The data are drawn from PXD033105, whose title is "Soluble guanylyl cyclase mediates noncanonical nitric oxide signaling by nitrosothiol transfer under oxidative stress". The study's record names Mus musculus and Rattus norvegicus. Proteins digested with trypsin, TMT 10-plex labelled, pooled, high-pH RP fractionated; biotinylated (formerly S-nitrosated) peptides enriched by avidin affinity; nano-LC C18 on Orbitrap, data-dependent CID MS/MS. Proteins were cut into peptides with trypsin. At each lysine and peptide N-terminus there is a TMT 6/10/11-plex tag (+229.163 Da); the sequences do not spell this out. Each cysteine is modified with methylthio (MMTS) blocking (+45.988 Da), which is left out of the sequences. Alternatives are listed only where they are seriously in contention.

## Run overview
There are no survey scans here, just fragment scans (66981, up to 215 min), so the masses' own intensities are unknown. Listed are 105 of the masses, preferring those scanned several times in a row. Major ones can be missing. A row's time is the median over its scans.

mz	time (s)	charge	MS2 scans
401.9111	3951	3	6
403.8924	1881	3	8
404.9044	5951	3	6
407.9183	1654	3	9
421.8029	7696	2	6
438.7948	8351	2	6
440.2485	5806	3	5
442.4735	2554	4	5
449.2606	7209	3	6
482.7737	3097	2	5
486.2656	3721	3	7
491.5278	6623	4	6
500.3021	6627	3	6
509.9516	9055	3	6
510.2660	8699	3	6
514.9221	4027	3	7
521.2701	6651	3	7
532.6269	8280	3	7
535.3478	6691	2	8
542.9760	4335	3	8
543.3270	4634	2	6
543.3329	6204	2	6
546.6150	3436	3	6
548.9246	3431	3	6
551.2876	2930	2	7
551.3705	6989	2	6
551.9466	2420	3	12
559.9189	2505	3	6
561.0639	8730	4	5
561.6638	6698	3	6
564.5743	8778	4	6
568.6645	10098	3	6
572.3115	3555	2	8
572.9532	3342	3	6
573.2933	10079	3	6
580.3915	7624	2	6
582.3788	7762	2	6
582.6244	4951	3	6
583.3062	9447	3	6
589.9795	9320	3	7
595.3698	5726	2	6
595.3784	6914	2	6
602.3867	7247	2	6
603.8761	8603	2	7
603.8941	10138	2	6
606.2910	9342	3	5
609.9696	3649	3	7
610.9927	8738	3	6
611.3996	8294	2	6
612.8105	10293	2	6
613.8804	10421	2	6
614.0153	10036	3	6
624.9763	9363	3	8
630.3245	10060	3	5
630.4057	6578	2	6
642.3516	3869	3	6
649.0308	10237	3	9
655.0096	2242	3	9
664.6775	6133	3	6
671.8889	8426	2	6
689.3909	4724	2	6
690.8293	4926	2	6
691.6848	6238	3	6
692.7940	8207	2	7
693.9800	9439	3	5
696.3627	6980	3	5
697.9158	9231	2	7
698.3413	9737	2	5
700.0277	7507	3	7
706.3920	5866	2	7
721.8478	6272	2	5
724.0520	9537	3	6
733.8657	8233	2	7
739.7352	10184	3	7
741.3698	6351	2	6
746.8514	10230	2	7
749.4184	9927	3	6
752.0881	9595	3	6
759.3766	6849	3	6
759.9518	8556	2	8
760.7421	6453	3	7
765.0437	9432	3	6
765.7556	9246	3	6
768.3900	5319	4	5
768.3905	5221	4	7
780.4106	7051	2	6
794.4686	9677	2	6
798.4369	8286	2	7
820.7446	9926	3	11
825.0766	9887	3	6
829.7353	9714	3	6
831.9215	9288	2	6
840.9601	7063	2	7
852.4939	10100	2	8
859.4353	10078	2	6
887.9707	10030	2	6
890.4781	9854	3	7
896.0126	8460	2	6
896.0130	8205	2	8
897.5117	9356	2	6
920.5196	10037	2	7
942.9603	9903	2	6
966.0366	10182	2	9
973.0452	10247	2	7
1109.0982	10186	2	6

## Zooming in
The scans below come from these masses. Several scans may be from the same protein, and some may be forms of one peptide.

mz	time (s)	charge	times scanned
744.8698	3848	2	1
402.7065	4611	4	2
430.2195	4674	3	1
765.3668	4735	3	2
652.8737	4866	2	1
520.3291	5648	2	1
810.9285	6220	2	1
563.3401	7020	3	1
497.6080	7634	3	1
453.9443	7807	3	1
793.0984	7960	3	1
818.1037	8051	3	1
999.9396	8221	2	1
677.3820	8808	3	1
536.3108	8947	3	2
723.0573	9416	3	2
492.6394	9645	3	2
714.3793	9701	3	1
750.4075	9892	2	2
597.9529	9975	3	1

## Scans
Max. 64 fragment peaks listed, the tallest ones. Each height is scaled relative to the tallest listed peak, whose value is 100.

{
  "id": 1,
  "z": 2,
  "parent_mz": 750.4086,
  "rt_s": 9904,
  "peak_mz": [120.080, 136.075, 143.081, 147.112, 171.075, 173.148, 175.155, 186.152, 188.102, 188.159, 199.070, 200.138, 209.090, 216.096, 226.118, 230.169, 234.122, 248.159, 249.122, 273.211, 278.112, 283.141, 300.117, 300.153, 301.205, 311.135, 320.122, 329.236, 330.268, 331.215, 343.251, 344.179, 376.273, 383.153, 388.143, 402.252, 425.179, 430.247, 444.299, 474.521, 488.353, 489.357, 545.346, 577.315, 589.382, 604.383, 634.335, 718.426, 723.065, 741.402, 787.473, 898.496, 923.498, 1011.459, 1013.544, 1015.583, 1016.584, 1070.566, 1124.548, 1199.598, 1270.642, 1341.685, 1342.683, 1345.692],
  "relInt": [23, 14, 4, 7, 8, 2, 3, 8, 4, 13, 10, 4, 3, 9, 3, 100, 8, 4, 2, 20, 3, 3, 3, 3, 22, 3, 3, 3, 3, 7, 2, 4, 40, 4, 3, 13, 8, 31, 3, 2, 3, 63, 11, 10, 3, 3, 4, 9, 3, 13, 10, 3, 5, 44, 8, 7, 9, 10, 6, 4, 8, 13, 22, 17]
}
Peptide: AEFGDFDIK
Certainty: 0.99
From: PHD finger protein 6 (Phf6, Q9D4J7, Mus musculus)
Ion assignments: 230.169 -> intact tag; 489.357 -> y2; 1011.459 -> b7; 376.273 -> y1; 430.247 -> b2; 120.080 -> imm(F); 301.205 -> b1; 273.211 -> a1; 741.402 -> p-H2O 2+; 402.252 -> a2; 1070.566 -> y7; 577.315 -> b3; 1124.548 -> b8; 923.498 -> y6; 634.335 -> b4; 1199.598 -> y8; 604.383 -> y3; 320.122 -> internal FGD
Probable second peptide in the scan: TITLEVEPSDTIENVK (3+), giving 444.299 -> b2; 545.346 -> b3; 589.382 -> y3; 718.426 -> y4; 787.473 -> b5; 1015.583 -> b7

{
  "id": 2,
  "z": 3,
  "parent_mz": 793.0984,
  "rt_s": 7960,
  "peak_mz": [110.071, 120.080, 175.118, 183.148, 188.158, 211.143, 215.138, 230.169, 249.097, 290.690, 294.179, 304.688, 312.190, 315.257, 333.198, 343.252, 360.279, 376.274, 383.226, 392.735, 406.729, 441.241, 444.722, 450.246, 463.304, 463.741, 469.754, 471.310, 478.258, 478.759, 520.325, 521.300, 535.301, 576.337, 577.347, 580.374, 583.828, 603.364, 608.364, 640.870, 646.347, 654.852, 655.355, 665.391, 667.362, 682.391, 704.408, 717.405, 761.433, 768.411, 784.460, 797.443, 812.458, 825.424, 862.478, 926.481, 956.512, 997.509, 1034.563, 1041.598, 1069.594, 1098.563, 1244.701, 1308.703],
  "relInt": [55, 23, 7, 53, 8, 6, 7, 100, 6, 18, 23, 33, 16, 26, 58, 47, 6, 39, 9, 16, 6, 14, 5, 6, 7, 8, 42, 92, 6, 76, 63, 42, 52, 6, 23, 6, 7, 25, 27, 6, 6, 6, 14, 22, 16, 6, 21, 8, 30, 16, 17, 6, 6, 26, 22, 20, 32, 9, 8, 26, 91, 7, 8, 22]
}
Peptide: IQHGFSGIPITATGTM[+15.9949]GSK
Certainty: 0.99
From: Inosine-5'-monophosphate dehydrogenase 1 (Impdh1, D3ZLZ7, Rattus norvegicus)
Ion assignments: 230.169 -> intact tag; 471.310 -> b2; 1069.594 -> b8; 478.759 -> b7 2+; 520.325 -> y3; 333.198 -> b4 2+; 110.071 -> imm(H); 183.148 -> internal IP-CO; 535.301 -> b8 2+; 343.252 -> b1; 469.754 -> b7-H2O 2+; 376.274 -> y1; 304.688 -> b3 2+; 956.512 -> b7; 761.433 -> y6-CH4SO; 608.364 -> b3; 825.424 -> y6; 315.257 -> a1; 1041.598 -> a8; 603.364 -> y4-CH4SO; 120.080 -> imm(F); 294.179 -> internal PIT-H2O; 1308.703 -> y11; 862.478 -> y7-CH4SO; 665.391 -> b4; 704.408 -> y5-CH4SO; 926.481 -> y7; 784.460 -> a5; 768.411 -> y5; 667.362 -> y4; 312.190 -> internal PIT; 441.241 -> b6-H2O 2+; 383.226 -> internal PITA; 997.509 -> y8; 1034.563 -> y9-CH4SO; 1244.701 -> y11-CH4SO; 717.405 -> b12-H2O 2+; 463.741 -> y7 2+; 1098.563 -> y9; 583.828 -> b9 2+; 463.304 -> y2; 215.138 -> internal IT; 211.143 -> internal IP; 654.852 -> y11 2+; 646.347 -> y11-NH3 2+; 406.729 -> b5 2+; 450.246 -> b6 2+; 580.374 -> a3; 812.458 -> b5

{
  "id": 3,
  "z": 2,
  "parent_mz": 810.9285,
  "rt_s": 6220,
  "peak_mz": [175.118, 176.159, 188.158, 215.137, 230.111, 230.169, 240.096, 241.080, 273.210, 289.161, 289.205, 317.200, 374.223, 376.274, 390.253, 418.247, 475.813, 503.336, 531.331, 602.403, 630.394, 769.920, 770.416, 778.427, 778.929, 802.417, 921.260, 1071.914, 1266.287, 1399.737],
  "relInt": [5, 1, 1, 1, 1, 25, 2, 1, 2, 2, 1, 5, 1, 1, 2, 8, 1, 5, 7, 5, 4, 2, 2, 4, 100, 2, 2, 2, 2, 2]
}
Peptide: STLVM[+15.9949]GIQQENR
Certainty: 0.99
From: FGFR1 oncogene partner 2 homolog (Fgfr1op2, Q6TA25, Rattus norvegicus)
Ion assignments: 778.929 -> p-CH4SO 2+; 230.169 -> intact tag; 418.247 -> b2; 531.331 -> b3; 503.336 -> a3; 317.200 -> b1; 175.118 -> y1; 602.403 -> a4; 630.394 -> b4; 390.253 -> a2; 802.417 -> p-NH3 2+; 289.161 -> y2; 289.205 -> a1

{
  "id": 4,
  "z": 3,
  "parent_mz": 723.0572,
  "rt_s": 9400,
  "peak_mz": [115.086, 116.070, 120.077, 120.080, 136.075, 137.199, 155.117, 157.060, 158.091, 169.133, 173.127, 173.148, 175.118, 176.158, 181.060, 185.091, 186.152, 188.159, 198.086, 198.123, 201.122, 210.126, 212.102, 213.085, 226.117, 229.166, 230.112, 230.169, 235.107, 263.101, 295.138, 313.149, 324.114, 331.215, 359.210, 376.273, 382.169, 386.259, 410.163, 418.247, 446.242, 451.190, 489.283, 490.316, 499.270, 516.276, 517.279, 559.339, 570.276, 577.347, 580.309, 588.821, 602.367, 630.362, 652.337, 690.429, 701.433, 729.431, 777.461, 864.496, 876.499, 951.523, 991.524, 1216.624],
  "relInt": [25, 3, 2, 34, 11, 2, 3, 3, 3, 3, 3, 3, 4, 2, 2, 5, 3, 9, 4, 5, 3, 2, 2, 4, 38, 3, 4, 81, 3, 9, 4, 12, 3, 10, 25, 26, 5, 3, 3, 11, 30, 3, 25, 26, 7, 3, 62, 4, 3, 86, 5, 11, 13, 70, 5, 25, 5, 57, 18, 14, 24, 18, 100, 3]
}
Peptide: ESALVFDPQSSSISNK
Certainty: 0.99
From: Aminopeptidase N (Anpep, P15684, Rattus norvegicus)
Ion assignments: 991.524 -> b7; 577.347 -> y3; 230.169 -> intact tag; 630.362 -> b4; 517.279 -> b3; 729.431 -> b5; 226.117 -> internal PQ; 120.080 -> imm(F); 446.242 -> b2; 376.273 -> y1; 490.316 -> y2; 359.210 -> b1; 489.283 -> a3; 690.429 -> y4; 876.499 -> b6; 951.523 -> y7; 777.461 -> y5; 864.496 -> y6; 602.367 -> a4; 313.149 -> internal PQS; 588.821 -> y9 2+; 418.247 -> a2; 331.215 -> a1; 263.101 -> internal FD; 499.270 -> b3-H2O; 185.091 -> internal DP-CO; 198.123 -> internal PQ-CO; 701.433 -> a5; 580.309 -> y9-NH3 2+; 295.138 -> internal PQS-H2O; 559.339 -> y3-H2O; 213.085 -> internal DP; 1216.624 -> b9; 235.107 -> internal FD-CO; 173.127 -> internal SI-CO; 201.122 -> internal SI

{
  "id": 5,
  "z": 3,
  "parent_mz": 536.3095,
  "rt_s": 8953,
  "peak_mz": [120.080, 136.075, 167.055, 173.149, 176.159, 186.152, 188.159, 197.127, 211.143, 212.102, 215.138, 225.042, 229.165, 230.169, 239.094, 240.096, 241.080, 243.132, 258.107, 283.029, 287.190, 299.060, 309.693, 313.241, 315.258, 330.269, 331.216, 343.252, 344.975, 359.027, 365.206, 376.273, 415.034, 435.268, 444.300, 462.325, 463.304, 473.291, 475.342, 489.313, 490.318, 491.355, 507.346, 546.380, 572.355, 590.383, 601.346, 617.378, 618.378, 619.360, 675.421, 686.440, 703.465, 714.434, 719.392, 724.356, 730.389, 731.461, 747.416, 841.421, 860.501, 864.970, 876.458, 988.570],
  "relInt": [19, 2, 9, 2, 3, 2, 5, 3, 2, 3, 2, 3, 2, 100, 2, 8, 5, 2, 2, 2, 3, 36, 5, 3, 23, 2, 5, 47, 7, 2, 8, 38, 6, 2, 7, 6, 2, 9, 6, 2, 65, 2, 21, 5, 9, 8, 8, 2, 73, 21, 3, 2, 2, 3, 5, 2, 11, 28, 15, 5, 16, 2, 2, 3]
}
Peptide: IFQLEQENK
Certainty: 0.99
From: FGFR1 oncogene partner 2 homolog (Fgfr1op2, Q6TA25, Rattus norvegicus)
Ion assignments: 230.169 -> intact tag; 618.378 -> b3; 490.318 -> b2; 343.252 -> b1; 376.273 -> y1; 731.461 -> b4; 315.258 -> a1; 619.360 -> y3; 120.080 -> imm(F); 860.501 -> b5; 747.416 -> y4; 730.389 -> y4-NH3; 473.291 -> y2-NH3; 240.096 -> internal EQ-H2O; 590.383 -> a3; 601.346 -> b3-NH3; 365.206 -> y4-H2O 2+; 462.325 -> a2; 714.434 -> b4-NH3; 988.570 -> b6; 876.458 -> y5; 703.465 -> a4; 243.132 -> internal LE; 215.138 -> internal LE-CO; 258.107 -> internal EQ

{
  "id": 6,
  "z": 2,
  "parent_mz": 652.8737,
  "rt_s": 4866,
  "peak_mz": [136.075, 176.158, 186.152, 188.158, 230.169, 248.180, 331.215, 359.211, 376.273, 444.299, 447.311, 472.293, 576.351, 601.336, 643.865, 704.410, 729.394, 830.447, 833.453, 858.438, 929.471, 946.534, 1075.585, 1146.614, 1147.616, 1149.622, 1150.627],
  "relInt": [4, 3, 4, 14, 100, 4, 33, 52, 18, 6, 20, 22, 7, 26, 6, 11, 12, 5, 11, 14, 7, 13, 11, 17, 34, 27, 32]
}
Peptide: ELEQEAK
Certainty: 0.99
From: Microfibrillar-associated protein 1A (Mfap1a, C0HKD8, Mus musculus) (or a close relative)
Ion assignments: 230.169 -> intact tag; 359.211 -> b1; 331.215 -> a1; 601.336 -> b3; 472.293 -> b2; 447.311 -> y2; 376.273 -> y1; 858.438 -> b5; 946.534 -> y6; 729.394 -> b4; 833.453 -> y5; 704.410 -> y4; 576.351 -> y3; 929.471 -> b6; 444.299 -> a2; 643.865 -> p-H2O 2+; 830.447 -> a5

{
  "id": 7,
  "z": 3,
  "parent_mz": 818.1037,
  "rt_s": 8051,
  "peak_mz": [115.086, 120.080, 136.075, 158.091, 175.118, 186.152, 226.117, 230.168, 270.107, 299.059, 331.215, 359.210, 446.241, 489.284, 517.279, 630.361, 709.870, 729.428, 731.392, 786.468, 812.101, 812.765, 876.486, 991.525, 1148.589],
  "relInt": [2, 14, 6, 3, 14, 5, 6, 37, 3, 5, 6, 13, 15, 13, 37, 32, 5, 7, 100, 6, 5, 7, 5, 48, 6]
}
Against scan 4, the neutral mass is about 285.14 Da heavier. Recurring here: scan 4's b1, b2, b3, b4, b5 and b7. Moved by the same mass, divided by the ion's charge: scan 4's y9 2+ to 731.392 (y11 2+ here).
Peptide: ESALVFDPQSSSISNKER
Certainty: 0.99
From: Aminopeptidase N (Anpep, P15684, Rattus norvegicus)
Ion assignments: 731.392 -> y11 2+; 991.525 -> b7; 230.168 -> intact tag; 517.279 -> b3; 630.361 -> b4; 446.241 -> b2; 175.118 -> y1; 120.080 -> imm(F); 489.284 -> a3; 359.210 -> b1; 729.428 -> b5; 226.117 -> internal PQ; 812.101 -> p-H2O 3+; 158.091 -> y1-NH3

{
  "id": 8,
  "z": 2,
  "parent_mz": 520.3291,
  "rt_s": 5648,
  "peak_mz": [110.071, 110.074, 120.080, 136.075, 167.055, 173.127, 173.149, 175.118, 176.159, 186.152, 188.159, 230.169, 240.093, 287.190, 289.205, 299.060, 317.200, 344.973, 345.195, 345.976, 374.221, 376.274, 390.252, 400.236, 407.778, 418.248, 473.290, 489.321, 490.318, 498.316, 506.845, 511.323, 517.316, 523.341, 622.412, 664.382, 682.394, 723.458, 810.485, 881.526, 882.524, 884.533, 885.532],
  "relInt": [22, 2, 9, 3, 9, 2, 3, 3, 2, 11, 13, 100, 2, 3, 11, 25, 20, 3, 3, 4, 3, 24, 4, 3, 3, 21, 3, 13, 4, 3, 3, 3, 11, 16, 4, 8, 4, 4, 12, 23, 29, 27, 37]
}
Peptide: no reliable match

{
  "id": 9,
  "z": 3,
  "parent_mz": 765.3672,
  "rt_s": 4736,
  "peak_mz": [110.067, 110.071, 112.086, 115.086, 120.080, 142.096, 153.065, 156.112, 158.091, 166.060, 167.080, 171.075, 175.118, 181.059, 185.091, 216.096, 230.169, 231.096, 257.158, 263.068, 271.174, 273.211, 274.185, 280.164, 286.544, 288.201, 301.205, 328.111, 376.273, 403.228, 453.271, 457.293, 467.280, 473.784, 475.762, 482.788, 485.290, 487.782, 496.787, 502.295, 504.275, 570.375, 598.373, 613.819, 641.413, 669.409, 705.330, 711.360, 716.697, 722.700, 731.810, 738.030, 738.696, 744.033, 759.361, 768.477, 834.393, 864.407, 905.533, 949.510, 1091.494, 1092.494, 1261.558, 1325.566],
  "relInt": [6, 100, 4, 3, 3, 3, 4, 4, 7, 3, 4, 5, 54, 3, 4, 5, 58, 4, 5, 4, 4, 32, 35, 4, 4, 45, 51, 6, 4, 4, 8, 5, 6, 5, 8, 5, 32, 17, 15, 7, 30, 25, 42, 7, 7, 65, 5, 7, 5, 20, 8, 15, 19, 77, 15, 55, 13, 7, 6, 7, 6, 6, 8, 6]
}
Peptide: APSIAVHSM[+15.9949]SSM[+15.9949]SQDTEVR
Certainty: 0.99
From: Tyrosine-protein phosphatase non-receptor type 1 (Ptpn1, P20417, Rattus norvegicus)
Ion assignments: 110.071 -> imm(H); 744.033 -> p-CH4SO 3+; 669.409 -> b5; 230.169 -> intact tag; 768.477 -> b6; 175.118 -> y1; 301.205 -> b1; 598.373 -> b4; 274.185 -> y2; 273.211 -> a1; 485.290 -> b3; 504.275 -> y4; 570.375 -> a4; 487.782 -> b8-H2O 2+; 496.787 -> b8 2+; 759.361 -> p-H2O 3+; 834.393 -> y7; 453.271 -> b7 2+; 158.091 -> y1-NH3; 641.413 -> a5; 613.819 -> b10 2+; 905.533 -> b7; 1092.494 -> y10-CH4SO isotope; 467.280 -> b3-H2O; 1091.494 -> y10-CH4SO; 457.293 -> a3; 257.158 -> y2-NH3; 216.096 -> internal SQ; 185.091 -> internal PS; 403.228 -> y3; 231.096 -> internal TE; 112.086 -> imm(R-NH3); 167.080 -> internal PS-H2O

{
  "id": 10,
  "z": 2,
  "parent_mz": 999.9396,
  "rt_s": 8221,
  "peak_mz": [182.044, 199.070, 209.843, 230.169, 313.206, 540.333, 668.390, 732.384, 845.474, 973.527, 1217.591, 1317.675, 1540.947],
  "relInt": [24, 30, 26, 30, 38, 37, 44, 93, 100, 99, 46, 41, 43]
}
Peptide: M[+15.9949]VQQLQEDVDM[+15.9949]EDAS
Certainty: 0.90
From: Probable ribosome biogenesis protein RLP24 (Rsl24d1, Q6P6G7, Rattus norvegicus)
Ion assignments: 845.474 -> b5; 973.527 -> b6; 732.384 -> b4; 1217.591 -> b8; 668.390 -> b4-CH4SO; 540.333 -> b3-CH4SO; 230.169 -> intact tag

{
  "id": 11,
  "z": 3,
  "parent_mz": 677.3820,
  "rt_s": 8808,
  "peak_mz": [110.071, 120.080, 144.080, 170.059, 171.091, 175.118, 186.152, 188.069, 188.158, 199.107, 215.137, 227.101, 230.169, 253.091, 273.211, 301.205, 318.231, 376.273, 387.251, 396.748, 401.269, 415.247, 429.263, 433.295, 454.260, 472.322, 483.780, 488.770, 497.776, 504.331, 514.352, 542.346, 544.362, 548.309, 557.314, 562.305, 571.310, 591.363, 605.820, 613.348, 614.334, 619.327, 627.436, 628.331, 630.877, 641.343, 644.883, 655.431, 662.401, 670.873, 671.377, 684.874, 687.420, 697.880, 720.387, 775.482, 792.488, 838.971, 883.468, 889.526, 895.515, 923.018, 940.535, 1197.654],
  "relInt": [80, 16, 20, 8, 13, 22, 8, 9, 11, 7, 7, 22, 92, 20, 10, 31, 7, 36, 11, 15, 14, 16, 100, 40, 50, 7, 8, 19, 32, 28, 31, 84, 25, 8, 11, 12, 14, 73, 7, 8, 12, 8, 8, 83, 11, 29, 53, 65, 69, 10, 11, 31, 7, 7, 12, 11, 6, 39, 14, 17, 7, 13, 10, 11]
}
Peptide: AQIIHDSFNLASAGK
Certainty: 0.99
From: Aminopeptidase N (Anpep, P15684, Rattus norvegicus)
Ion assignments: 429.263 -> b2; 230.169 -> intact tag; 542.346 -> b3; 628.331 -> b9 2+; 110.071 -> imm(H); 591.363 -> y4; 662.401 -> y5; 655.431 -> b4; 454.260 -> b6 2+; 433.295 -> y2; 376.273 -> y1; 497.776 -> b7 2+; 684.874 -> b10 2+; 514.352 -> a3; 301.205 -> b1; 504.331 -> y3; 253.091 -> internal HD; 488.770 -> b7-H2O 2+; 889.526 -> y7; 120.080 -> imm(F); 396.748 -> b5 2+; 571.310 -> b8 2+; 401.269 -> a2; 562.305 -> b8-H2O 2+; 720.387 -> b11 2+; 671.377 -> p-H2O 3+; 775.482 -> y6; 273.211 -> a1; 619.327 -> b9-H2O 2+; 627.436 -> a4; 792.488 -> b5

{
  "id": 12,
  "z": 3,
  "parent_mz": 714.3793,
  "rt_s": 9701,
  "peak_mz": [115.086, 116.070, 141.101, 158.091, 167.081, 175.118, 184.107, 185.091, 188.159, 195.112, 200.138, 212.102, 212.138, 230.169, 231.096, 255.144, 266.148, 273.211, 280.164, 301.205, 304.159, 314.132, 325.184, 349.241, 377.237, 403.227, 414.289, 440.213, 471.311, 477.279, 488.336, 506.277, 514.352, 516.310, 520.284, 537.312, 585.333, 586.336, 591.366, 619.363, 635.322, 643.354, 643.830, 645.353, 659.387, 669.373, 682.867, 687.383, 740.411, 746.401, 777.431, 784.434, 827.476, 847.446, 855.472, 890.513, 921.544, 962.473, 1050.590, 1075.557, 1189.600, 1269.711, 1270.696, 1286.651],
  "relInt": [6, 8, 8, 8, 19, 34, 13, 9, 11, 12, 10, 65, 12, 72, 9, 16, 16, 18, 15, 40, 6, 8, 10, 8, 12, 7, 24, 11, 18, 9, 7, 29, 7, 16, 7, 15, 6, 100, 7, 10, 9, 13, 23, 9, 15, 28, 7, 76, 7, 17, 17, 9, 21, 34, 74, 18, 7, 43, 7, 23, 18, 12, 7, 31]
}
Peptide: ALGDTPAPNIDTTELVER
Certainty: 0.99
From: Aminopeptidase N (Anpep, P15684, Rattus norvegicus)
Ion assignments: 586.336 -> b4; 687.383 -> b5; 855.472 -> b7; 230.169 -> intact tag; 212.102 -> internal PN; 962.473 -> y8; 301.205 -> b1; 175.118 -> y1; 847.446 -> y7; 1286.651 -> y11; 669.373 -> b5-H2O; 414.289 -> b2; 643.830 -> y11 2+; 1075.557 -> y9; 827.476 -> a7; 471.311 -> b3; 273.211 -> a1; 1189.600 -> y10; 746.401 -> y6; 516.310 -> y4; 266.148 -> internal PAP; 659.387 -> a5; 184.107 -> internal PN-CO; 440.213 -> internal PNID; 325.184 -> internal PNI; 784.434 -> b6; 231.096 -> internal TE; 635.322 -> y11-NH3 2+; 645.353 -> y5; 158.091 -> y1-NH3; 314.132 -> internal DTP; 403.227 -> y3; 304.159 -> y2

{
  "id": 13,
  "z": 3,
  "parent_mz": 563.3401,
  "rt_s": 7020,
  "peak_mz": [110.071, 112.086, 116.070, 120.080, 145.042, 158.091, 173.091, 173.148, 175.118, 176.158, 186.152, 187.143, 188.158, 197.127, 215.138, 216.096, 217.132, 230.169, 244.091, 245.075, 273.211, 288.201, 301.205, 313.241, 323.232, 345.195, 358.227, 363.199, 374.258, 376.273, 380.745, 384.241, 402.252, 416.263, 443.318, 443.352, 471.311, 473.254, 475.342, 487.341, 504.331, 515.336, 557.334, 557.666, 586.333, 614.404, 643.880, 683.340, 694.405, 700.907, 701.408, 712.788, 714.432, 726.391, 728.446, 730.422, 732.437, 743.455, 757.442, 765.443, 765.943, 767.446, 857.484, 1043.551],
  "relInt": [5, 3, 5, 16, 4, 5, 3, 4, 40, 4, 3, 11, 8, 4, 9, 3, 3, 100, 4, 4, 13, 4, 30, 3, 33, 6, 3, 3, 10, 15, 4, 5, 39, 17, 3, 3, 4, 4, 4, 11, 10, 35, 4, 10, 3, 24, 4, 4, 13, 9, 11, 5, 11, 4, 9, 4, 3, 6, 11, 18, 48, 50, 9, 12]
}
Peptide: ATLVNEADKLR
Certainty: 0.99
From: Aminopeptidase N (Anpep, P15684, Rattus norvegicus)
Ion assignments: 230.169 -> intact tag; 175.118 -> y1; 402.252 -> b2; 515.336 -> b3; 323.232 -> y3 2+; 301.205 -> b1; 614.404 -> b4; 416.263 -> y5 2+; 694.405 -> y10 2+; 273.211 -> a1; 1043.551 -> b8; 701.408 -> b9 2+ isotope; 757.442 -> b10 2+; 187.143 -> internal TL-CO; 487.341 -> a3; 374.258 -> a2; 557.666 -> p-NH3 3+; 700.907 -> b9 2+; 728.446 -> b5; 215.138 -> internal TL; 857.484 -> b6; 743.455 -> y4-NH3; 384.241 -> b2-H2O; 158.091 -> y1-NH3; 244.091 -> internal NE; 557.334 -> p-H2O 3+; 197.127 -> internal TL-H2O; 643.880 -> y9 2+; 380.745 -> y4 2+; 288.201 -> y2; 112.086 -> imm(R-NH3); 216.096 -> internal NE-CO

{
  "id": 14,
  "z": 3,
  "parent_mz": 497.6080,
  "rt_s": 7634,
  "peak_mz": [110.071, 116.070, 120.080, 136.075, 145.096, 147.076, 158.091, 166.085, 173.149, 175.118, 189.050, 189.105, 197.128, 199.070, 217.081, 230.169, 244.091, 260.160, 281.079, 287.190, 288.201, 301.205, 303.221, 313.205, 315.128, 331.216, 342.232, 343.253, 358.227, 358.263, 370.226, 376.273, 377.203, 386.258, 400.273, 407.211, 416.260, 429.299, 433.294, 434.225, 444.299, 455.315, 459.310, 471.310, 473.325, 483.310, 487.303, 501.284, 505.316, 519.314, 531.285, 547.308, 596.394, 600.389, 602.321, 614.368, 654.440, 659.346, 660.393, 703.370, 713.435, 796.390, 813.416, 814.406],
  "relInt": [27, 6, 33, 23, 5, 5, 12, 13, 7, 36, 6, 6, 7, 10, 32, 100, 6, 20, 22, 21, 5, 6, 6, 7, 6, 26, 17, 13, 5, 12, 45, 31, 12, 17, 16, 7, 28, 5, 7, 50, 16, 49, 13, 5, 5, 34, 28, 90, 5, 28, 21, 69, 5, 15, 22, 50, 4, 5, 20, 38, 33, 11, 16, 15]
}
Peptide: M[+15.9949]GLIQTADQLR
Certainty: 0.99
From: Tyrosine-protein phosphatase non-receptor type 1 (Ptpn1, P20417, Rattus norvegicus)
Ion assignments: 230.169 -> intact tag; 547.308 -> b3; 434.225 -> b2; 370.226 -> b2-CH4SO; 703.370 -> y6; 175.118 -> y1; 483.310 -> b3-CH4SO; 416.260 -> y3; 519.314 -> a3; 602.321 -> y5; 531.285 -> y4; 660.393 -> b4; 813.416 -> y7-H2O; 814.406 -> y7-NH3; 377.203 -> b1; 158.091 -> y1-NH3; 407.211 -> y7-H2O 2+; 315.128 -> internal ADQ; 596.394 -> b4-CH4SO; 288.201 -> y2

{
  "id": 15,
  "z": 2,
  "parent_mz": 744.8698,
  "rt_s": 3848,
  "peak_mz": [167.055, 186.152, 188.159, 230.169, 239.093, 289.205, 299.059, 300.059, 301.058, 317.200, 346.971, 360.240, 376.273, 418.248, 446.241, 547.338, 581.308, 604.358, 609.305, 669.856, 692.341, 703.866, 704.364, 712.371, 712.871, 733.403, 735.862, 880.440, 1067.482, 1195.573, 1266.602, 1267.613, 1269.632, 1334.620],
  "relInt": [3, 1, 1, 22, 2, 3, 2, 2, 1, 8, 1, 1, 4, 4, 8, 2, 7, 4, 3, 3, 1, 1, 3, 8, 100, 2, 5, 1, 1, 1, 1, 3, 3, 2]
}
Peptide: SEYM[+15.9949]EGGNK
Certainty: 0.99
From: Aminopeptidase N (Anpep, P15684, Rattus norvegicus)
Ion assignments: 712.871 -> p-CH4SO 2+; 230.169 -> intact tag; 446.241 -> b2; 317.200 -> b1; 581.308 -> a3; 735.862 -> p-H2O 2+; 418.248 -> a2; 376.273 -> y1; 604.358 -> y4; 289.205 -> a1; 609.305 -> b3; 547.338 -> y3; 733.403 -> y5; 692.341 -> b4-CH4SO; 880.440 -> y6

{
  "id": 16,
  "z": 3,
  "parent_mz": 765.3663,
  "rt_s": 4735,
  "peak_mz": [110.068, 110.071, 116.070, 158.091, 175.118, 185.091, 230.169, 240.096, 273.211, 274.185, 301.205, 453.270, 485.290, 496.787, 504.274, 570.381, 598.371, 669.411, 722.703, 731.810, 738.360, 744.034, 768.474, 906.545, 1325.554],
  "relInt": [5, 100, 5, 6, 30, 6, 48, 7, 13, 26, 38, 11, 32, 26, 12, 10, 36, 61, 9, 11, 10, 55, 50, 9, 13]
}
The same precursor as scan 9 and at about the same time. Recurring here: that scan's b4, b5, b6, b7 2+, b8 2+, y1, y2 and y4.
Peptide: APSIAVHSM[+15.9949]SSM[+15.9949]SQDTEVR
Certainty: 0.99
From: Tyrosine-protein phosphatase non-receptor type 1 (Ptpn1, P20417, Rattus norvegicus)
Ion assignments: 110.071 -> imm(H); 669.411 -> b5; 744.034 -> p-CH4SO 3+; 768.474 -> b6; 230.169 -> intact tag; 301.205 -> b1; 598.371 -> b4; 485.290 -> b3; 175.118 -> y1; 274.185 -> y2; 496.787 -> b8 2+; 273.211 -> a1; 1325.554 -> y12-CH4SO; 504.274 -> y4; 453.270 -> b7 2+; 570.381 -> a4; 185.091 -> internal PS; 158.091 -> y1-NH3

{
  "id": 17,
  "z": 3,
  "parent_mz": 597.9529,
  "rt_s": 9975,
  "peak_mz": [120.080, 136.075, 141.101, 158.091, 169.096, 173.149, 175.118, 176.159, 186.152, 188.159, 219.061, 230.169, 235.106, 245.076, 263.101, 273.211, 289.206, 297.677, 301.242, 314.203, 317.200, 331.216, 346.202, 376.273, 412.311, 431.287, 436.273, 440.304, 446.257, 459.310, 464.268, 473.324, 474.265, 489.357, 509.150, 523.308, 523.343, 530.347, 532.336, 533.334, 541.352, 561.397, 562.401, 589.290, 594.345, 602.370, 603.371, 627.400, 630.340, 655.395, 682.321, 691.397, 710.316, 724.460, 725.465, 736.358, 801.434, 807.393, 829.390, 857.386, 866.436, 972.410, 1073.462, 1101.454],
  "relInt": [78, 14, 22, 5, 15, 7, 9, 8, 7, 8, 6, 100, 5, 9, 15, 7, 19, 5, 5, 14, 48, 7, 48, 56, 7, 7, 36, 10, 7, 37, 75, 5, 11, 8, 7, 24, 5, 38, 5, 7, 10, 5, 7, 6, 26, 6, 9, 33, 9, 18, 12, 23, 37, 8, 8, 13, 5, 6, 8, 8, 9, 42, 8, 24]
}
Peptide: SFPCFDEPAM[+15.9949]K
Certainty: 0.99
From: Aminopeptidase N (Anpep, P15684, Rattus norvegicus)
Ion assignments: 230.169 -> intact tag; 120.080 -> imm(F); 464.268 -> b2; 376.273 -> y1; 346.202 -> y4 2+; 317.200 -> b1; 972.410 -> b6; 530.347 -> y3-CH4SO; 710.316 -> b4; 459.310 -> y2-CH4SO; 436.273 -> a2; 627.400 -> y4-CH4SO; 594.345 -> y3; 1101.454 -> b7; 523.308 -> y2; 691.397 -> y4; 141.101 -> internal PA-CO; 289.206 -> a1; 169.096 -> internal PA; 263.101 -> internal FD; 314.203 -> y4-CH4SO 2+; 682.321 -> a4; 245.076 -> internal DE; 1073.462 -> a7; 829.390 -> a5; 857.386 -> b5; 446.257 -> b2-H2O; 509.150 -> internal PCFD; 235.106 -> internal FD-CO; 297.677 -> y3 2+

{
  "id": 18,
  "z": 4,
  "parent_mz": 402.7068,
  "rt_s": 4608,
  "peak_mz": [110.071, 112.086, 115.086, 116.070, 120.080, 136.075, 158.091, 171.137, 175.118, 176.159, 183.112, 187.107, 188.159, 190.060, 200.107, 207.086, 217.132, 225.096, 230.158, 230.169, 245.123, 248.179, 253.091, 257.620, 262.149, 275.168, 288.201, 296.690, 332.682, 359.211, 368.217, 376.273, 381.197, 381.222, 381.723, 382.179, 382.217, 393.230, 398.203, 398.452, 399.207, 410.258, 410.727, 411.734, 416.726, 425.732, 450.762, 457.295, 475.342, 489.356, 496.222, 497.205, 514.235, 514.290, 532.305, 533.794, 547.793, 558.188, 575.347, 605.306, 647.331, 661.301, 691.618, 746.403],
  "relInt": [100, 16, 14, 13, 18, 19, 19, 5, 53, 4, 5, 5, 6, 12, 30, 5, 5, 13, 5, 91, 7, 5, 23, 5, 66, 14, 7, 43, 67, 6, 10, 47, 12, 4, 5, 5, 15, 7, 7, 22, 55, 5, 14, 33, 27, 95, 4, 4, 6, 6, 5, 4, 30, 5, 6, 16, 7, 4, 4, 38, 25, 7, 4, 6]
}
Peptide: YRDVSPFDHSR
Certainty: 0.99
From: Tyrosine-protein phosphatase non-receptor type 1 (Ptpn1, P20417, Rattus norvegicus)
Ion assignments: 110.071 -> imm(H); 425.732 -> b5 2+; 230.169 -> intact tag; 332.682 -> b3 2+; 262.149 -> y2; 399.207 -> y3; 175.118 -> y1; 605.306 -> b8 2+; 514.235 -> y4; 200.107 -> y3 2+; 416.726 -> b5-H2O 2+; 647.331 -> b3-NH3; 253.091 -> internal DH; 398.452 -> p-NH3 4+; 136.075 -> imm(Y); 158.091 -> y1-NH3; 120.080 -> imm(F); 112.086 -> imm(R-NH3); 382.217 -> b4 2+; 275.168 -> b2 2+; 225.096 -> internal HS; 381.197 -> y3-H2O; 245.123 -> y2-NH3; 398.203 -> p-H2O 4+; 547.793 -> b7 2+; 393.230 -> b1; 661.301 -> y5; 532.305 -> b2-NH3; 746.403 -> b4-NH3; 257.620 -> y4 2+; 382.179 -> y3-NH3; 496.222 -> y4-H2O; 187.107 -> internal VS; 207.086 -> internal HS-H2O; 497.205 -> y4-NH3

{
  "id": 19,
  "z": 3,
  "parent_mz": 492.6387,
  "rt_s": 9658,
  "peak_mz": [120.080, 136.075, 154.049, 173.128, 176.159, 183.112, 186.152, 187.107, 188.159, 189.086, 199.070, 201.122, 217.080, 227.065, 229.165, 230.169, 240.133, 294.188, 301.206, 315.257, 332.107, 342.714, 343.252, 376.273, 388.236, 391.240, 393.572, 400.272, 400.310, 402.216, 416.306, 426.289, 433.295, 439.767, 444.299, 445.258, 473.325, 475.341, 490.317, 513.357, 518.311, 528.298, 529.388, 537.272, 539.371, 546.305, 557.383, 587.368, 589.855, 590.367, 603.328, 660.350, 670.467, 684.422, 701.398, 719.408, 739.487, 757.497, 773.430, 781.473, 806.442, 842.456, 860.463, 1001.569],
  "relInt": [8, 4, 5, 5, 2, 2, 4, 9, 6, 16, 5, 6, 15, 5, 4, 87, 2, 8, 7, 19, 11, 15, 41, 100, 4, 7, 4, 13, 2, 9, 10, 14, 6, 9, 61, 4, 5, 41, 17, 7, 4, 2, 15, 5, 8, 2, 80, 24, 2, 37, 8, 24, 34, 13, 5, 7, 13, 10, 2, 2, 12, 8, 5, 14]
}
Peptide: LTLISEDVK
Certainty: 0.99
From: Tyrosine-protein phosphatase non-receptor type 1 (Ptpn1, P20417, Rattus norvegicus)
Ion assignments: 376.273 -> y1; 230.169 -> intact tag; 557.383 -> b3; 444.299 -> b2; 475.341 -> y2; 343.252 -> b1; 590.367 -> y3; 670.467 -> b4; 315.257 -> a1; 189.086 -> internal SE-CO; 529.388 -> a3; 217.080 -> internal SE; 1001.569 -> b7; 426.289 -> b2-H2O; 739.487 -> b5-H2O; 806.442 -> y5; 332.107 -> internal SED; 757.497 -> b5; 416.306 -> a2; 539.371 -> b3-H2O; 719.408 -> y4; 201.122 -> internal IS; 173.128 -> internal IS-CO; 199.070 -> internal SE-H2O; 701.398 -> y4-H2O; 183.112 -> internal IS-H2O

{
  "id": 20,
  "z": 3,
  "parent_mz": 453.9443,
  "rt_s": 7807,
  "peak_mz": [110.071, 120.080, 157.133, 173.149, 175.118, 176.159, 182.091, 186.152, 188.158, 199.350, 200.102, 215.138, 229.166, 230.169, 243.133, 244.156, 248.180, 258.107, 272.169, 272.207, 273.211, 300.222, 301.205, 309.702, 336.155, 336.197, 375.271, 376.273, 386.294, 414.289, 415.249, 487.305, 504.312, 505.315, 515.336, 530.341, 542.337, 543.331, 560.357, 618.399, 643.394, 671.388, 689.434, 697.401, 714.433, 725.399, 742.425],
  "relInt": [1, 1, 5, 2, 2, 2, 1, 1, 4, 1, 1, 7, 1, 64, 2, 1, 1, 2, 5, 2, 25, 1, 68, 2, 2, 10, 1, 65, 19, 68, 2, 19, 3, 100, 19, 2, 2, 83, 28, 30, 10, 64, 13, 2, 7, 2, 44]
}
Peptide: ALEQALEK
Certainty: 0.99
From: Aminopeptidase N (Anpep, P15684, Rattus norvegicus)
Ion assignments: 505.315 -> y2; 543.331 -> b3; 301.205 -> b1; 414.289 -> b2; 376.273 -> y1; 230.169 -> intact tag; 671.388 -> b4; 742.425 -> b5; 618.399 -> y3; 273.211 -> a1; 487.305 -> y2-H2O; 515.336 -> a3; 386.294 -> a2; 689.434 -> y4; 643.394 -> a4; 215.138 -> internal LE-CO; 714.433 -> a5; 243.133 -> internal LE; 725.399 -> b5-NH3; 258.107 -> internal EQ; 309.702 -> y3 2+; 244.156 -> y2-H2O 2+; 200.102 -> internal QA

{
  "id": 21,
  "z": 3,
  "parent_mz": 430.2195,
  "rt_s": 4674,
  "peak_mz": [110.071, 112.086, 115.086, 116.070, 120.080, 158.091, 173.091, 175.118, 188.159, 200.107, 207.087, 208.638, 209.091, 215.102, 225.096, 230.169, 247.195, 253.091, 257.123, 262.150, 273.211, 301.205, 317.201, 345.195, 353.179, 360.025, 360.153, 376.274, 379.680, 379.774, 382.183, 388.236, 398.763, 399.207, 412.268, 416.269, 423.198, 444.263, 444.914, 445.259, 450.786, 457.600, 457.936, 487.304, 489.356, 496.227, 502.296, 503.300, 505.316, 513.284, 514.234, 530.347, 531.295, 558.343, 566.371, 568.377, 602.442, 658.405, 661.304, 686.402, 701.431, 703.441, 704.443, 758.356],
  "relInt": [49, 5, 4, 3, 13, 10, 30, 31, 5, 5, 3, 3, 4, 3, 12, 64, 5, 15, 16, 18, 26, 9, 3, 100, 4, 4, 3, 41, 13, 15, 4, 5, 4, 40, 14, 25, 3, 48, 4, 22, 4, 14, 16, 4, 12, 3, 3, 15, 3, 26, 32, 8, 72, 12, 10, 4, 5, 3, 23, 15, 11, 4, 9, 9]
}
Relative to scan 18, this peptide measures about 319.16 Da lighter. Shared peaks include that scan's y1, y2, y3, y3 2+, y4 and y5.
Peptide: DVSPFDHSR
Certainty: 0.99
From: Tyrosine-protein phosphatase non-receptor type 1 (Ptpn1, P20417, Rattus norvegicus)
Ion assignments: 345.195 -> b1; 531.295 -> b3; 230.169 -> intact tag; 110.071 -> imm(H); 444.263 -> b2; 399.207 -> y3; 514.234 -> y4; 175.118 -> y1; 513.284 -> b3-H2O; 416.269 -> a2; 661.304 -> y5; 262.150 -> y2; 503.300 -> a3; 253.091 -> internal DH; 120.080 -> imm(F); 379.680 -> y6 2+; 225.096 -> internal HS; 158.091 -> y1-NH3; 758.356 -> y6; 112.086 -> imm(R-NH3); 200.107 -> y3 2+; 382.183 -> y3-NH3; 496.227 -> y4-H2O; 317.201 -> a1; 423.198 -> y7 2+; 360.153 -> internal PFD; 207.087 -> internal HS-H2O

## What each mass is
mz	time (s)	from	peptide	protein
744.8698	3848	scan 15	SEYM[+15.9949]EGGNK	Anpep
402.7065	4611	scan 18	YRDVSPFDHSR	Ptpn1
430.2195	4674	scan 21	DVSPFDHSR	Ptpn1
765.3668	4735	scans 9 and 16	APSIAVHSM[+15.9949]SSM[+15.9949]SQDTEVR	Ptpn1
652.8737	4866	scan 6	ELEQEAK	Mfap1a (or a close relative)
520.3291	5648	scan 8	unknown	-
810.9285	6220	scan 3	STLVM[+15.9949]GIQQENR	Fgfr1op2
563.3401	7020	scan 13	ATLVNEADKLR	Anpep
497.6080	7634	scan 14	M[+15.9949]GLIQTADQLR	Ptpn1
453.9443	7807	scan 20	ALEQALEK	Anpep
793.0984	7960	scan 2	IQHGFSGIPITATGTM[+15.9949]GSK	Impdh1
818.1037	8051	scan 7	ESALVFDPQSSSISNKER	Anpep
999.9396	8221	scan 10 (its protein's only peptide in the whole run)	M[+15.9949]VQQLQEDVDM[+15.9949]EDAS	Rsl24d1 (rests on one peptide)
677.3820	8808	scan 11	AQIIHDSFNLASAGK	Anpep
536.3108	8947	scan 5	IFQLEQENK	Fgfr1op2
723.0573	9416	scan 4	ESALVFDPQSSSISNK	Anpep
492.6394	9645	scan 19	LTLISEDVK	Ptpn1
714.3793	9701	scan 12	ALGDTPAPNIDTTELVER	Anpep
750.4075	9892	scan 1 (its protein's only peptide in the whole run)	AEFGDFDIK	Phf6 (rests on one peptide)
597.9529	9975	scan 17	SFPCFDEPAM[+15.9949]K	Anpep

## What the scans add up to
- Scans 3 and 5: 2 peptides of FGFR1 oncogene partner 2 homolog (Fgfr1op2, Q6TA25, Rattus norvegicus). These scans cover residues 63-74 and 204-212 of its 253 residues.
- Scans 4, 7, 11, 12, 13, 15, 17 and 20: 8 peptides of Aminopeptidase N (Anpep, P15684, Rattus norvegicus). These scans cover residues 141-158, 196-204, 220-230, 363-380, 658-672, 818-828 and 935-942 of its 965 residues.
- Scans 9, 14, 16, 18, 19 and 21: 5 peptides of Tyrosine-protein phosphatase non-receptor type 1 (Ptpn1, P20417, Rattus norvegicus). These scans cover residues 46-56, 142-150, 258-268 and 352-370 of its 432 residues.